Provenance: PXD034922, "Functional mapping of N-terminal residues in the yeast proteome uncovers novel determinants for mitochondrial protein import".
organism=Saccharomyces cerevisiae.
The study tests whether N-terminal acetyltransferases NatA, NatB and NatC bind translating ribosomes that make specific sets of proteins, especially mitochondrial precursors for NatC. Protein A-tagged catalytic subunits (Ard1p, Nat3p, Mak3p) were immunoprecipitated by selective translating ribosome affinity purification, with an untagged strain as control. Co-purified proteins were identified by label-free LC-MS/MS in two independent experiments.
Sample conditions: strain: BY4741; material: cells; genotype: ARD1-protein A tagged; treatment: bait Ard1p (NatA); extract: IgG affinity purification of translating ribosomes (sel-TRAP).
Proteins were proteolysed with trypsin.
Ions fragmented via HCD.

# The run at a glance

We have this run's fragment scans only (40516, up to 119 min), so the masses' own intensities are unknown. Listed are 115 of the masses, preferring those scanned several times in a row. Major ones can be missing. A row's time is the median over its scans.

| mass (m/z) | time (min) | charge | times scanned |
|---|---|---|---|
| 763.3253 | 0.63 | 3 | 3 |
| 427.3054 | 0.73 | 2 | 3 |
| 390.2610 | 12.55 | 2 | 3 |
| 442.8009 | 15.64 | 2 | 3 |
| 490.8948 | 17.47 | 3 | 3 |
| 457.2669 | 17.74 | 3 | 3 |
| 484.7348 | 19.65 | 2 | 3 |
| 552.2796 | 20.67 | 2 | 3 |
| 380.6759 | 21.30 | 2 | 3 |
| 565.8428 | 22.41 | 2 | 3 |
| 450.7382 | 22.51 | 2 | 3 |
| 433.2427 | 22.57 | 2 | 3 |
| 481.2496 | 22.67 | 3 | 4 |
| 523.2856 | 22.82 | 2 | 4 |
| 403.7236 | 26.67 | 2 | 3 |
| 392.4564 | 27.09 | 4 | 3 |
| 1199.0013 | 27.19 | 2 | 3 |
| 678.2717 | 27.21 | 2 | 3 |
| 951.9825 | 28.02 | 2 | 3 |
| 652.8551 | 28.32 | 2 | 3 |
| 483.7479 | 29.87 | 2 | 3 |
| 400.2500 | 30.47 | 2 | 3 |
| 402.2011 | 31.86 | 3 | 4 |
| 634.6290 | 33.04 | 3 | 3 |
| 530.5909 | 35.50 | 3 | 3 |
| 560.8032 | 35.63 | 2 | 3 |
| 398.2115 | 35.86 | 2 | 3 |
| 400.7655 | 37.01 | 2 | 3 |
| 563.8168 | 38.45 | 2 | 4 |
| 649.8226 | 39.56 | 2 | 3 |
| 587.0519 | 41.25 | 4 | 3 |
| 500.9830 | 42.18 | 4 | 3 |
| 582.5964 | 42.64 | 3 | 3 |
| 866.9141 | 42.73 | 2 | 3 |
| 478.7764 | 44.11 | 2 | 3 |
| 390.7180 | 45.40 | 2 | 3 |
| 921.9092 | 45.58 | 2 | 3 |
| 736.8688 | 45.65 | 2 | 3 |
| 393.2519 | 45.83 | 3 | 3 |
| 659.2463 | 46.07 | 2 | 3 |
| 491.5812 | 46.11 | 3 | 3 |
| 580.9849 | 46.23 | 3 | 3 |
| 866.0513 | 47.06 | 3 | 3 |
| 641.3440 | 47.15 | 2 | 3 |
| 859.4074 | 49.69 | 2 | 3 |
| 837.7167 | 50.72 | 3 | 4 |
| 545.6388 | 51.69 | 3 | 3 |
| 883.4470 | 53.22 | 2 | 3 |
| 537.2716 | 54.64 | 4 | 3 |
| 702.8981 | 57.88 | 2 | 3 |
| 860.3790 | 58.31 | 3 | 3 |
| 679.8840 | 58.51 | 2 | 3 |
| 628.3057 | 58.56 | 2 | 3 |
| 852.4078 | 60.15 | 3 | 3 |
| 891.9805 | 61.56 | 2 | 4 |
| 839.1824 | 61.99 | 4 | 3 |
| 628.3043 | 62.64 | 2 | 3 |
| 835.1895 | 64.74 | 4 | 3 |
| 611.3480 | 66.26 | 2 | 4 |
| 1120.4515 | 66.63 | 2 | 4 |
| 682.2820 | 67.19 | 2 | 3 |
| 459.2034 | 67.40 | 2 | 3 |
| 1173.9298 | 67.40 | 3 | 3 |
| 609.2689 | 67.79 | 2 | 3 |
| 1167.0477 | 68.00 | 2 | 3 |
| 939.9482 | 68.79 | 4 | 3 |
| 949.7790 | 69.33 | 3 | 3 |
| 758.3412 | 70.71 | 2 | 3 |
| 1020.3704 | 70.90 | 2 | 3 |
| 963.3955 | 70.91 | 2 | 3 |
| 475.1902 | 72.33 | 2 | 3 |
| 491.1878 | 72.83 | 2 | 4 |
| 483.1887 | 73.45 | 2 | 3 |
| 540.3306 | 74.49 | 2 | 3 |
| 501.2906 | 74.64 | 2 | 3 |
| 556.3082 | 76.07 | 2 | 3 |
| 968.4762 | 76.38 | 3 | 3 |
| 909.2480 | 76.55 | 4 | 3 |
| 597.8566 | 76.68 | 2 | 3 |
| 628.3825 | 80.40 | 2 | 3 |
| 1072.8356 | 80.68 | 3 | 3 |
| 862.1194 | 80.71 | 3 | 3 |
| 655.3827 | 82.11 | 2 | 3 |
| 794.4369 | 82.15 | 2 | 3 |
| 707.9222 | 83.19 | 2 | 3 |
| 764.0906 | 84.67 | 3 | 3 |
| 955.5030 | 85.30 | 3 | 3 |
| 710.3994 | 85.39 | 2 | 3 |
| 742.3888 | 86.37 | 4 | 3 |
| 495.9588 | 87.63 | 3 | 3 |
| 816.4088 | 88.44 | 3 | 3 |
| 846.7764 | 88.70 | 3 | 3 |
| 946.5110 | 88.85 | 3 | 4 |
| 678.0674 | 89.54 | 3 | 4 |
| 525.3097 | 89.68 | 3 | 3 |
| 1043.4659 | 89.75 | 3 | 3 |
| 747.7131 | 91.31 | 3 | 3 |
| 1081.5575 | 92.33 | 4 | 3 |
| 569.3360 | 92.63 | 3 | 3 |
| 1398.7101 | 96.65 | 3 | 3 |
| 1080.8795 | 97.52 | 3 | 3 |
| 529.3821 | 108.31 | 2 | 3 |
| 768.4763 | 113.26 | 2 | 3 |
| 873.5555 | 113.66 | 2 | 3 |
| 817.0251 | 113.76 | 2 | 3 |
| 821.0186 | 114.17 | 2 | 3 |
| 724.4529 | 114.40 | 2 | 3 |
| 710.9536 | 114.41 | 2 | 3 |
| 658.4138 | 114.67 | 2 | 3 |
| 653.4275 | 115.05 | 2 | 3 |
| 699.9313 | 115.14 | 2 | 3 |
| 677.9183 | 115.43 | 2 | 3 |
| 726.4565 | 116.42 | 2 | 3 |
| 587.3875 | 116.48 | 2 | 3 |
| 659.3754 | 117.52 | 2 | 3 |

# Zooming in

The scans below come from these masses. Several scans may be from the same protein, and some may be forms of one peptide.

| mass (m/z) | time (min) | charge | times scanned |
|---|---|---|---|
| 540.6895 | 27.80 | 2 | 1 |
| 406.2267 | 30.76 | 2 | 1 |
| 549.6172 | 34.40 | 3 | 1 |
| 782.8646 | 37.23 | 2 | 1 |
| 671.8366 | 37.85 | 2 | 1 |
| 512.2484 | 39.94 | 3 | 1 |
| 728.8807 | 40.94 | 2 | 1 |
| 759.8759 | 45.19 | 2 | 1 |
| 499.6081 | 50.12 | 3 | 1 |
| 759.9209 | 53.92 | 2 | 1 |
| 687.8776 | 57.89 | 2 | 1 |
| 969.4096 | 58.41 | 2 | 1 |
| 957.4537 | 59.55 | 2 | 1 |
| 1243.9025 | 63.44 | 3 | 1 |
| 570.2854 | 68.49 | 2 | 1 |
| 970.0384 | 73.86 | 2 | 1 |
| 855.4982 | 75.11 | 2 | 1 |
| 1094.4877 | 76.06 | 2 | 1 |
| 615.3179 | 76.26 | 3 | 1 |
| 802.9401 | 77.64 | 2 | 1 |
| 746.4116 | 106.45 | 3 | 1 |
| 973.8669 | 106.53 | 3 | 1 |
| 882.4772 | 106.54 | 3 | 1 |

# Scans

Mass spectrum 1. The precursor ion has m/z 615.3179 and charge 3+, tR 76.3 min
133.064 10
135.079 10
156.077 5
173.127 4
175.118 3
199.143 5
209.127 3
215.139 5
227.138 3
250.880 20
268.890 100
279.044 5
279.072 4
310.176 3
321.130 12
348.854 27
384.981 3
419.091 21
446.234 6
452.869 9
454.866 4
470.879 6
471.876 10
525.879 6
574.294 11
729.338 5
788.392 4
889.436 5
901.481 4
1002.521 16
Candidate: EILEDEIIDSLQGVDR
Estimated probability: 90%
Competing matches: none in contention
Labelled peaks: 175.118 y1 | 215.139 a2 | 446.234 y4 | 574.294 y5 | 729.338 b6 | 889.436 y8 | 1002.521 y9

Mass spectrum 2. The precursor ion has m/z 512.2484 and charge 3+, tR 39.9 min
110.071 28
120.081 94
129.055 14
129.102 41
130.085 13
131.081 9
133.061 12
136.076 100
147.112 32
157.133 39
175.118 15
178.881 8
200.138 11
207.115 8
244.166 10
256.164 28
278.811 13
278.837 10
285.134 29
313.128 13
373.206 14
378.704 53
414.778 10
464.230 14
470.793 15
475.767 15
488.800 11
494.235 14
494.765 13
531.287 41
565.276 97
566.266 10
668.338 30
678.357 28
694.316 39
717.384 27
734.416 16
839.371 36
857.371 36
Candidate: HLENALYETMSAR
Estimated probability: 99%
Competing matches: none in contention
Labelled peaks: 110.071 imm. H | 136.076 imm. Y | 175.118 y1 | 464.230 y4 | 494.235 b4 | 565.276 b5 | 678.357 b6 | 694.316 y6 | 839.371 y7-H2O | 857.371 y7

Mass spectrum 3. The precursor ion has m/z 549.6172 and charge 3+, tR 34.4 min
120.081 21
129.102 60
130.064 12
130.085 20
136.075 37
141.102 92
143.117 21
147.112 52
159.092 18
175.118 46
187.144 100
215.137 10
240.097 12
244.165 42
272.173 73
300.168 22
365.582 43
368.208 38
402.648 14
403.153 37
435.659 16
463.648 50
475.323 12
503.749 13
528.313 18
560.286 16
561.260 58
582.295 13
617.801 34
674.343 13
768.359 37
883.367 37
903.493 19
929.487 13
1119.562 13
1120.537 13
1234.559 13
Candidate: IWLDSEEGQNSIKK
Estimated probability: 90%
Competing matches: none in contention
Labelled peaks: 129.102 y1-H2O | 130.085 y1-NH3 | 147.112 y1 | 159.092 imm. W | 272.173 a2 | 300.168 b2 | 475.323 y4 | 560.286 y10++ | 617.801 y11++ | 674.343 y12++ | 903.493 y8 | 1119.562 y10

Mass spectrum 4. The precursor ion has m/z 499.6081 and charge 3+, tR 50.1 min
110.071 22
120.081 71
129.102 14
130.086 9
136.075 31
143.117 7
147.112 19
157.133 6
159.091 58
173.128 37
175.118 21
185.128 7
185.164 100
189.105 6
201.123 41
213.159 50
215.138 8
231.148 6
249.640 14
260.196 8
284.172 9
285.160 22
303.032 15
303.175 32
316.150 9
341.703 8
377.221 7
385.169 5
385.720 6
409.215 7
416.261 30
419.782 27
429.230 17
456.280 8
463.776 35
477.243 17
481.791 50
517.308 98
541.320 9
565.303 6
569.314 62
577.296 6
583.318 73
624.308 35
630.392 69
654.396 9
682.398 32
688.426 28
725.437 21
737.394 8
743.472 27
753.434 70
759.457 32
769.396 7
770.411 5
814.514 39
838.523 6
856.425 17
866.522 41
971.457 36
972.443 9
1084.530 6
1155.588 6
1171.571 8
Candidate: IVISIDSWPTTHK
Estimated probability: 99%
Competing matches: none in contention
Labelled peaks: 110.071 imm. H | 129.102 y1-H2O | 130.086 y1-NH3 | 147.112 y1 | 159.091 imm. W | 185.164 a2 | 213.159 b2 | 284.172 y2 | 316.150 int SID | 429.230 int ISID | 565.303 y5-H2O | 583.318 y5 | 769.396 y6 | 856.425 y7 | 971.457 y8 | 1084.530 y9 | 1171.571 y10

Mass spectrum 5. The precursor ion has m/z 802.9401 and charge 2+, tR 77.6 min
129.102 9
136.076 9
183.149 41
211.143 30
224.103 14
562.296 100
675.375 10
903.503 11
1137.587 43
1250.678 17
Candidate: GSPILSFDILPGFNK
Estimated probability: 90%
Competing matches: none in contention
Labelled peaks: 129.102 y1-H2O | 183.149 int PI-CO | 211.143 int PI | 224.103 b3-H2O | 562.296 y5 | 675.375 y6 | 903.503 y8 | 1137.587 y10 | 1250.678 y11

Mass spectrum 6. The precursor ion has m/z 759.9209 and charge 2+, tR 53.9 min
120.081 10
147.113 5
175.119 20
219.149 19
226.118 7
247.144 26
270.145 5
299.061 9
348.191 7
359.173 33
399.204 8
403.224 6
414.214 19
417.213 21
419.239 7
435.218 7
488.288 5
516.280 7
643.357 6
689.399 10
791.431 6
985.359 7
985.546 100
Candidate: FVTSVPQAPLQGFK
Estimated probability: 90%
Competing matches: none in contention
Labelled peaks: 120.081 imm. F | 147.113 y1 | 219.149 a2 | 226.118 int PQ | 247.144 b2 | 348.191 b3 | 417.213 b4-H2O | 435.218 b4 | 516.280 b5-H2O | 689.399 y6 | 985.546 y9

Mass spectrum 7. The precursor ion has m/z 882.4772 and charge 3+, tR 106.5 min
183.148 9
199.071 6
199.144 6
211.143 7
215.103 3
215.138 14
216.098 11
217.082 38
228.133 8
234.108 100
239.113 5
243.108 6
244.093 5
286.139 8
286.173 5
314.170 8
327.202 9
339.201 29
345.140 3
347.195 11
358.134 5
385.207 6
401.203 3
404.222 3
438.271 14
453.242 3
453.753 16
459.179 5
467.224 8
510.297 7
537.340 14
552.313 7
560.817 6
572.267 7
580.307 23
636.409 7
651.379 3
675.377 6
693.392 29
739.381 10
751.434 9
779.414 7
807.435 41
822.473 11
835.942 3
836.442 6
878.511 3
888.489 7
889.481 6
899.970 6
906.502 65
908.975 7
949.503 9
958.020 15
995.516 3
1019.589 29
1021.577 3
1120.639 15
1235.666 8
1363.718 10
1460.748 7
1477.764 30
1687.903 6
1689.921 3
Candidate: HTLDIINVLTDQNPIQVVVDAITN
Estimated probability: 99%
Competing matches: none in contention
Labelled peaks: 183.148 int PI-CO | 199.144 int VV | 211.143 int PI | 215.103 int VD | 215.138 int TL | 216.098 y2-H2O | 217.082 y2-NH3 | 228.133 int IN | 234.108 y2 | 239.113 b2 | 243.108 int QN | 244.093 int DQ | 286.139 int VDA | 286.173 int AIT | 314.170 int VVD | 327.202 int INV | 339.201 int PIQ | 345.140 int TDQ | 347.195 y3 | 358.134 int DQN | 385.207 int VVDA | 401.203 y4-NH3 | 404.222 b7++ | 438.271 int PIQV | 453.242 int QNPI | 453.753 b8++ | 467.224 b4 | 510.297 b9++ | 537.340 int PIQVV | 552.313 b10-NH3++ | 560.817 b10++ | 580.307 b5 | 636.409 int PIQVVV | 675.377 b6-H2O | 693.392 b6 | 739.381 b13++ | 807.435 b7 | 835.942 b15-NH3++ | 836.442 b15-NH3++ isotope | 878.511 a8 | 888.489 b8-H2O | 889.481 b8-NH3 | 899.970 b16-NH3++ | 906.502 b8 | 949.503 b17-NH3++ | 958.020 b17++ | 1019.589 b9 | 1120.639 b10 | 1235.666 b11 | 1363.718 b12 | 1460.748 b13-NH3 | 1477.764 b13 | 1687.903 b15

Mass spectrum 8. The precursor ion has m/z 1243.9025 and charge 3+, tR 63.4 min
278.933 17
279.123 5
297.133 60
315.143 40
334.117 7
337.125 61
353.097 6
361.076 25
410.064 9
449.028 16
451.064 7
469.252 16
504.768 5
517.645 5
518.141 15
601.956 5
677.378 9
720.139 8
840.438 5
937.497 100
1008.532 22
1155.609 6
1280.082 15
Candidate: not identified

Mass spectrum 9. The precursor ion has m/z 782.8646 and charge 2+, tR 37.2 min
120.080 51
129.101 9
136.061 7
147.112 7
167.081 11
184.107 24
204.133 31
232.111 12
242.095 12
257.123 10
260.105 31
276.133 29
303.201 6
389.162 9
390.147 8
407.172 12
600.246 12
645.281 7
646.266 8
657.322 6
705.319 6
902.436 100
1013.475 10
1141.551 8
Candidate: QMFQQPMQQDVGK
Estimated probability: 99%
Competing matches: none in contention
Labelled peaks: 120.080 imm. F | 129.101 y1-H2O | 147.112 y1 | 204.133 y2 | 232.111 a2 | 242.095 b2-H2O | 257.123 int QQ | 260.105 b2 | 276.133 int FQ | 303.201 y3 | 389.162 b3-H2O | 390.147 b3-NH3 | 407.172 b3 | 600.246 int PMQQD | 645.281 b5-H2O | 646.266 b5-NH3 | 657.322 y6-NH3 | 902.436 y8 | 1013.475 y9-NH3

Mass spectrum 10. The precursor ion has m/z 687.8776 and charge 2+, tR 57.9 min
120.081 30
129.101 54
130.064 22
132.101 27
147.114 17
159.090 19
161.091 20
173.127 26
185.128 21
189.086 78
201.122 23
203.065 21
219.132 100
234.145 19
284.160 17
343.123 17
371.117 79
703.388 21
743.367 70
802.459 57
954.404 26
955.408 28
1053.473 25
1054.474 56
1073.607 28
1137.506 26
Candidate: SDVSALVELNISK
Estimated probability: 95%
Competing matches: none in contention
Labelled peaks: 129.101 y1-H2O | 147.114 y1 | 203.065 b2 | 234.145 y2 | 703.388 y6 | 802.459 y7 | 1073.607 y10

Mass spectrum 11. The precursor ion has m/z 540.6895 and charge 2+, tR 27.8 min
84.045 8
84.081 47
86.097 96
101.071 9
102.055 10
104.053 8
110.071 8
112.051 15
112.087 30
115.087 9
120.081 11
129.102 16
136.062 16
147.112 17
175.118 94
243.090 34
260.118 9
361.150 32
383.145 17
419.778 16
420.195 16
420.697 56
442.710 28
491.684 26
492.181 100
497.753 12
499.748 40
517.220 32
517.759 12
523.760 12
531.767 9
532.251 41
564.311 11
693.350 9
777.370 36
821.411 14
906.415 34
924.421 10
Candidate: no reliable match

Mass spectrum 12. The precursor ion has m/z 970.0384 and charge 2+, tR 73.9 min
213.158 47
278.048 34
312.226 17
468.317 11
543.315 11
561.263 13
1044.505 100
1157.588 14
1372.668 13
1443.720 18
Candidate: VLVLAATNLPWSIDEAAR
Estimated probability: 90%
Competing matches: none in contention
Labelled peaks: 213.158 b2 | 312.226 b3 | 561.263 y5 | 1044.505 y9 | 1157.588 y10 | 1372.668 y12 | 1443.720 y13

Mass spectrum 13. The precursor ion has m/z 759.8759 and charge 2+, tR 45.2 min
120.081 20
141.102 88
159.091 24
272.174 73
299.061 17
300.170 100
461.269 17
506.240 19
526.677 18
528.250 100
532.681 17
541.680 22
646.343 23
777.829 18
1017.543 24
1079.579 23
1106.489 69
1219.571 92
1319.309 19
Candidate: IWLDSEEGQNSIK
Estimated probability: 90%
Competing matches: none in contention
Labelled peaks: 159.091 imm. W | 272.174 a2 | 300.170 b2 | 461.269 y4 | 646.343 y6 | 1106.489 y10 | 1219.571 y11

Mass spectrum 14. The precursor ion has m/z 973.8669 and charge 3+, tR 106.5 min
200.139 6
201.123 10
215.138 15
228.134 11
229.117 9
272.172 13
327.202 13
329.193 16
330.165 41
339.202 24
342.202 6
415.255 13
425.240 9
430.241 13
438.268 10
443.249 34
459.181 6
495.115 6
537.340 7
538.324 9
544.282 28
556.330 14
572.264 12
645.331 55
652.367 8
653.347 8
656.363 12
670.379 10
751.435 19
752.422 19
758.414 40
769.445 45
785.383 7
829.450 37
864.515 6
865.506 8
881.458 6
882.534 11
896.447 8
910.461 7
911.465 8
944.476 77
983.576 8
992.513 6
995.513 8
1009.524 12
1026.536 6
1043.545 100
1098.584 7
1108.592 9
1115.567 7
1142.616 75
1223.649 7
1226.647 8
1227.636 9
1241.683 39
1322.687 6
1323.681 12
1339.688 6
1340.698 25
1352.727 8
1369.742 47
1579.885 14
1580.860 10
Candidate: TLDIINVLTDQNPIQVVVDAITNTGPR
Estimated probability: 99%
Competing matches: none in contention
Labelled peaks: 200.139 int IN-CO | 201.123 int LD-CO | 215.138 b2 | 228.134 int IN | 229.117 int LD | 272.172 y2 | 327.202 int INV | 329.193 y3 | 330.165 b3 | 339.202 int PIQ | 342.202 int LDI | 415.255 a4 | 425.240 b4-H2O | 430.241 y4 | 438.268 int PIQV | 443.249 b4 | 459.181 int TDQN | 537.340 int PIQVV | 538.324 b5-H2O | 544.282 y5 | 556.330 b5 | 645.331 y6 | 652.367 b6-H2O | 653.347 b6-NH3 | 670.379 b6 | 751.435 b7-H2O | 752.422 b7-NH3 | 758.414 y7 | 769.445 b7 | 829.450 y8 | 864.515 b8-H2O | 865.506 b8-NH3 | 882.534 b8 | 944.476 y9 | 983.576 b9 | 1043.545 y10 | 1142.616 y11 | 1241.683 y12 | 1322.687 b12-H2O | 1323.681 b12-NH3 | 1340.698 b12 | 1352.727 y13-NH3 | 1369.742 y13 | 1579.885 y15

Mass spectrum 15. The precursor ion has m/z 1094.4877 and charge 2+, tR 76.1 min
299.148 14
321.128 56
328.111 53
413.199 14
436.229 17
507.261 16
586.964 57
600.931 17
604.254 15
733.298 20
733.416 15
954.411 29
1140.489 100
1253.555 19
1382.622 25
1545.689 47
Candidate: TTPDDIYEIWSEESAFER
Estimated probability: 90%
Competing matches: none in contention
Labelled peaks: 328.111 int PDD | 604.254 int PDDIY | 733.298 int PDDIYE | 954.411 y8 | 1140.489 y9 | 1253.555 y10 | 1382.622 y11 | 1545.689 y12

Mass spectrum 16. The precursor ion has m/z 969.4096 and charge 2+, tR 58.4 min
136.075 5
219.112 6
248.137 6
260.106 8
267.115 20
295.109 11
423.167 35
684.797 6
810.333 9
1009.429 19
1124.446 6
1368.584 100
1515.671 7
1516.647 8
Candidate: YMQFPFDAQSNTDSMR
Estimated probability: 90%
Competing matches: none in contention
Labelled peaks: 136.075 imm. Y | 260.106 int MQ | 267.115 a2 | 295.109 b2 | 423.167 b3 | 684.797 y12++ | 810.333 y7 | 1009.429 y9 | 1124.446 y10 | 1368.584 y12 | 1515.671 y13

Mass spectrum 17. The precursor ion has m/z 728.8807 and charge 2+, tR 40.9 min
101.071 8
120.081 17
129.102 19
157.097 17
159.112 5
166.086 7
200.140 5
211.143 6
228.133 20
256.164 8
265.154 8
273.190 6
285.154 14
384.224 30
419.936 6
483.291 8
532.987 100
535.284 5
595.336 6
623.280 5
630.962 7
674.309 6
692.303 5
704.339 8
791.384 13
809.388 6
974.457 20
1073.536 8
Candidate: VGVQVAAQHNTSVF
Estimated probability: 99%
Competing matches: none in contention
Labelled peaks: 101.071 imm. Q | 120.081 imm. F | 129.102 a2 | 157.097 b2 | 166.086 y1 | 256.164 b3 | 265.154 y2 | 285.154 int GVQ | 384.224 b4 | 483.291 b5 | 704.339 y6 | 974.457 y9 | 1073.536 y10

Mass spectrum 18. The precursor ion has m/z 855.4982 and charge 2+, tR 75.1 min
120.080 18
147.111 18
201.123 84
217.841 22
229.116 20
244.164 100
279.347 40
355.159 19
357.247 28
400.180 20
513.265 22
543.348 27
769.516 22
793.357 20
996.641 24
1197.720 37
Candidate: DIGNLSNQVIISVLPK
Estimated probability: 90%
Competing matches: none in contention
Labelled peaks: 147.111 y1 | 201.123 a2 | 229.116 b2 | 244.164 y2 | 357.247 y3 | 400.180 b4 | 513.265 b5 | 543.348 y5 | 769.516 y7 | 996.641 y9 | 1197.720 y11

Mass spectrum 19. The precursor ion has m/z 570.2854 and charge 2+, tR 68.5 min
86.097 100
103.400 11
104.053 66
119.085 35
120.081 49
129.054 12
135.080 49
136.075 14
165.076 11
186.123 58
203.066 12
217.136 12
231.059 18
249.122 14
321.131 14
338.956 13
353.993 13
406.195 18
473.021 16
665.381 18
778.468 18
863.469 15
Candidate: DDMIYEILK
Estimated probability: 70%
Competing matches: none in contention
Labelled peaks: 86.097 imm. L/I | 104.053 imm. M | 136.075 imm. Y | 203.066 a2 | 231.059 b2 | 406.195 int IYE | 665.381 y5 | 778.468 y6

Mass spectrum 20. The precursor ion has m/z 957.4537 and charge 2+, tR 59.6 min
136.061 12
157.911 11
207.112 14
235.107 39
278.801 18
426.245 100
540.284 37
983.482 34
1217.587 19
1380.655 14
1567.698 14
Candidate: SFIADYSFDTQVNPPGR
Estimated probability: 90%
Competing matches: none in contention
Labelled peaks: 207.112 a2 | 235.107 b2 | 426.245 y4 | 540.284 y5 | 983.482 y9 | 1217.587 y11 | 1380.655 y12 | 1567.698 b14-H2O

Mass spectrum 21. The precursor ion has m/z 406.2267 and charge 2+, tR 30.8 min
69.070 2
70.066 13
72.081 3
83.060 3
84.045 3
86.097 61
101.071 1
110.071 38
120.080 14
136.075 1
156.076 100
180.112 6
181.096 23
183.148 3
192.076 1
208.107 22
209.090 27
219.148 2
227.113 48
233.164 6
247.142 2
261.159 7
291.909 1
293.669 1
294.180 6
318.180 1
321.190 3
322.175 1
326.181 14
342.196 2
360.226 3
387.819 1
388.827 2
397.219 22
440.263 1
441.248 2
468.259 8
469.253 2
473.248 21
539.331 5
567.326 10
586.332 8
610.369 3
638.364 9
Candidate: QPIFVAH
Estimated probability: 99%
Competing matches: none in contention
Labelled peaks: 70.066 imm. P | 72.081 imm. V | 84.045 imm. Q-NH3 | 86.097 imm. L/I | 101.071 a1 | 110.071 imm. H | 120.080 imm. F | 156.076 y1 | 208.107 b2-H2O | 209.090 b2-NH3 | 219.148 int FV-CO | 227.113 y2 | 233.164 int IF-CO | 247.142 int FV | 261.159 int IF | 293.669 y5++ | 318.180 int FVA | 321.190 b3-H2O | 322.175 b3-NH3 | 326.181 y3 | 342.196 y6++ | 360.226 int IFV | 397.219 precursor-H2O++ | 468.259 b4-H2O | 473.248 y4 | 567.326 b5-H2O | 586.332 y5 | 638.364 b6-H2O

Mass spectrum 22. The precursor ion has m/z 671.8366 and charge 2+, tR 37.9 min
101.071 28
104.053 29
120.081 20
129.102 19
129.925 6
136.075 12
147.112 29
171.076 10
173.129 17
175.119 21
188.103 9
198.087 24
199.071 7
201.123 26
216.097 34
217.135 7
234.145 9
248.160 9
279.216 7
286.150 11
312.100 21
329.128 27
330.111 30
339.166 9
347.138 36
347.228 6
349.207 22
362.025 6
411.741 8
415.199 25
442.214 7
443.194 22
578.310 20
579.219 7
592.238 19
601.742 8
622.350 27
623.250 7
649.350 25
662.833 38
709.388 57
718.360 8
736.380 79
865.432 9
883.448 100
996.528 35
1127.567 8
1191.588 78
Candidate: QSMLFSATQTTK
Estimated probability: 99%
Competing matches: none in contention
Labelled peaks: 101.071 a1 | 104.053 imm. M | 120.081 imm. F | 129.102 y1-H2O | 147.112 y1 | 188.103 a2 | 198.087 b2-H2O | 199.071 b2-NH3 | 216.097 b2 | 248.160 y2 | 329.128 b3-H2O | 330.111 b3-NH3 | 347.138 b3 | 349.207 y3 | 442.214 b4-H2O | 443.194 b4-NH3 | 578.310 y5 | 649.350 y6 | 662.833 precursor-H2O++ | 736.380 y7 | 865.432 y8-H2O | 883.448 y8 | 996.528 y9 | 1127.567 y10

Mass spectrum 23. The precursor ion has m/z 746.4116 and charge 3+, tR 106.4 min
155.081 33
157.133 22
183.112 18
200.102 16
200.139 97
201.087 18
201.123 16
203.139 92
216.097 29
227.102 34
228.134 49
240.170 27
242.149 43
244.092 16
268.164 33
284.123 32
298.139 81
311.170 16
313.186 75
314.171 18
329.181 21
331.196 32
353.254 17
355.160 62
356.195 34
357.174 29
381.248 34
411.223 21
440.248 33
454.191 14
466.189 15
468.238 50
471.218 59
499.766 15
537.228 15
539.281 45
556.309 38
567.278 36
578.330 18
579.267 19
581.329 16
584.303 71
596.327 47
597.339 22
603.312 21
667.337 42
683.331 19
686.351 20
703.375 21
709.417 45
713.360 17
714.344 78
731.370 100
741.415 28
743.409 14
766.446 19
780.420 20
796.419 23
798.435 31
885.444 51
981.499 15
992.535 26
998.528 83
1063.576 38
Candidate: NLQDLFPGIISQLGPEAIQAL
Estimated probability: 99%
Competing matches: none in contention
Labelled peaks: 155.081 int PG | 183.112 int IS-H2O | 200.102 int QA | 200.139 a2 | 201.087 int EA | 201.123 int IS | 203.139 y2 | 216.097 int SQ | 227.102 int PE | 228.134 b2 | 242.149 int LQ | 244.092 int QD | 268.164 int PGI | 284.123 int GPE | 298.139 int PEA | 311.170 int ISQ-H2O | 313.186 y3-H2O | 314.171 y3-NH3 | 329.181 int ISQ | 331.196 y3 | 355.160 int GPEA | 356.195 b3 | 357.174 int LQD | 381.248 int PGII | 411.223 int PEAI | 454.191 b4-NH3 | 471.218 b4 | 539.281 int PEAIQ | 556.309 a5 | 567.278 b5-NH3 | 584.303 b5 | 703.375 a6 | 713.360 b6-H2O | 714.344 b6-NH3 | 731.370 b6 | 741.415 y7 | 780.420 y8-H2O | 798.435 y8 | 885.444 b8 | 981.499 b9-NH3 | 998.528 b9

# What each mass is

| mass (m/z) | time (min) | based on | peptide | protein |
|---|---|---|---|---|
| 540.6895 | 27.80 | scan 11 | unknown | - |
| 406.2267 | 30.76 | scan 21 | QPIFVAH | RPS5 |
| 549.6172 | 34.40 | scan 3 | IWLDSEEGQNSIKK | HMG2 |
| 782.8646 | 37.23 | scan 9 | QMFQQPMQQDVGK | EBS1 |
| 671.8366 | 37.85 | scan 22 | QSMLFSATQTTK | HAS1 |
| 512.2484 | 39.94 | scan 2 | HLENALYETMSAR | EBS1 |
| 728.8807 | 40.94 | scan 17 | VGVQVAAQHNTSVF | EGD1 |
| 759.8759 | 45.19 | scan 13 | IWLDSEEGQNSIK | HMG2 |
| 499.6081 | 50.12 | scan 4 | IVISIDSWPTTHK | DIS3 |
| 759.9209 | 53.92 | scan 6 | FVTSVPQAPLQGFK | HUL5 |
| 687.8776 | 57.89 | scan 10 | SDVSALVELNISK | HMG2 |
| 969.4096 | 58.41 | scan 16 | YMQFPFDAQSNTDSMR | EBS1 |
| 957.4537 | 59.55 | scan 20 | SFIADYSFDTQVNPPGR | CAF130 |
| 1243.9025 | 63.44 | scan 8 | unknown | - |
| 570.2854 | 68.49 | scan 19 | DDMIYEILK (uncertain) | CAF130, if the peptide is right |
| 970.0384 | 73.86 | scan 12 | VLVLAATNLPWSIDEAAR | SAP1 |
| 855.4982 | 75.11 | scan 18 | DIGNLSNQVIISVLPK | HMG2 |
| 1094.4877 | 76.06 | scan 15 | TTPDDIYEIWSEESAFER | CAF130 |
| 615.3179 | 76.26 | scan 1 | EILEDEIIDSLQGVDR | SAP1 |
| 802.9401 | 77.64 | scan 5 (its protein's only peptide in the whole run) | GSPILSFDILPGFNK | CBF2 (rests on one peptide) |
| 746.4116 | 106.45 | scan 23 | NLQDLFPGIISQLGPEAIQAL | EGD1 |
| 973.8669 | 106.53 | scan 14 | TLDIINVLTDQNPIQVVVDAITNTGPR | RPS5 |
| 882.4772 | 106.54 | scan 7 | HTLDIINVLTDQNPIQVVVDAITN | RPS5 |

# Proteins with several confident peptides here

- Scans 1 and 12: 2 peptides of Protein SAP1 (SAP1, P39955). These scans cover residues 570-585 and 762-779 of its 897 residues.
- Scans 2, 9 and 16: 3 peptides of Nonsense-mediated mRNA decay factor EBS1 (EBS1, Q03466). These scans cover residues 355-367 and 848-876 of its 884 residues.
- Scans 3, 10, 13 and 18: 4 peptides of 3-hydroxy-3-methylglutaryl-coenzyme A reductase 2 (HMG2, P12684). These scans cover residues 452-467, 758-771 and 876-888 of its 1045 residues.
- Scans 7, 14 and 21: 3 peptides of Small ribosomal subunit protein uS7 (RPS5, P26783). These scans cover residues 66-72 and 116-143 of its 225 residues.
- Scans 15 and 20: 2 peptides of Protein CAF130 (CAF130, P53280). These scans cover residues 804-821 and 1070-1086 of its 1122 residues. Scan 19 may belong here too.
- Scans 17 and 23: 2 peptides of Nascent polypeptide-associated complex subunit beta-1 (EGD1, Q02642). These scans cover residues 77-90 and 98-118 of its 157 residues.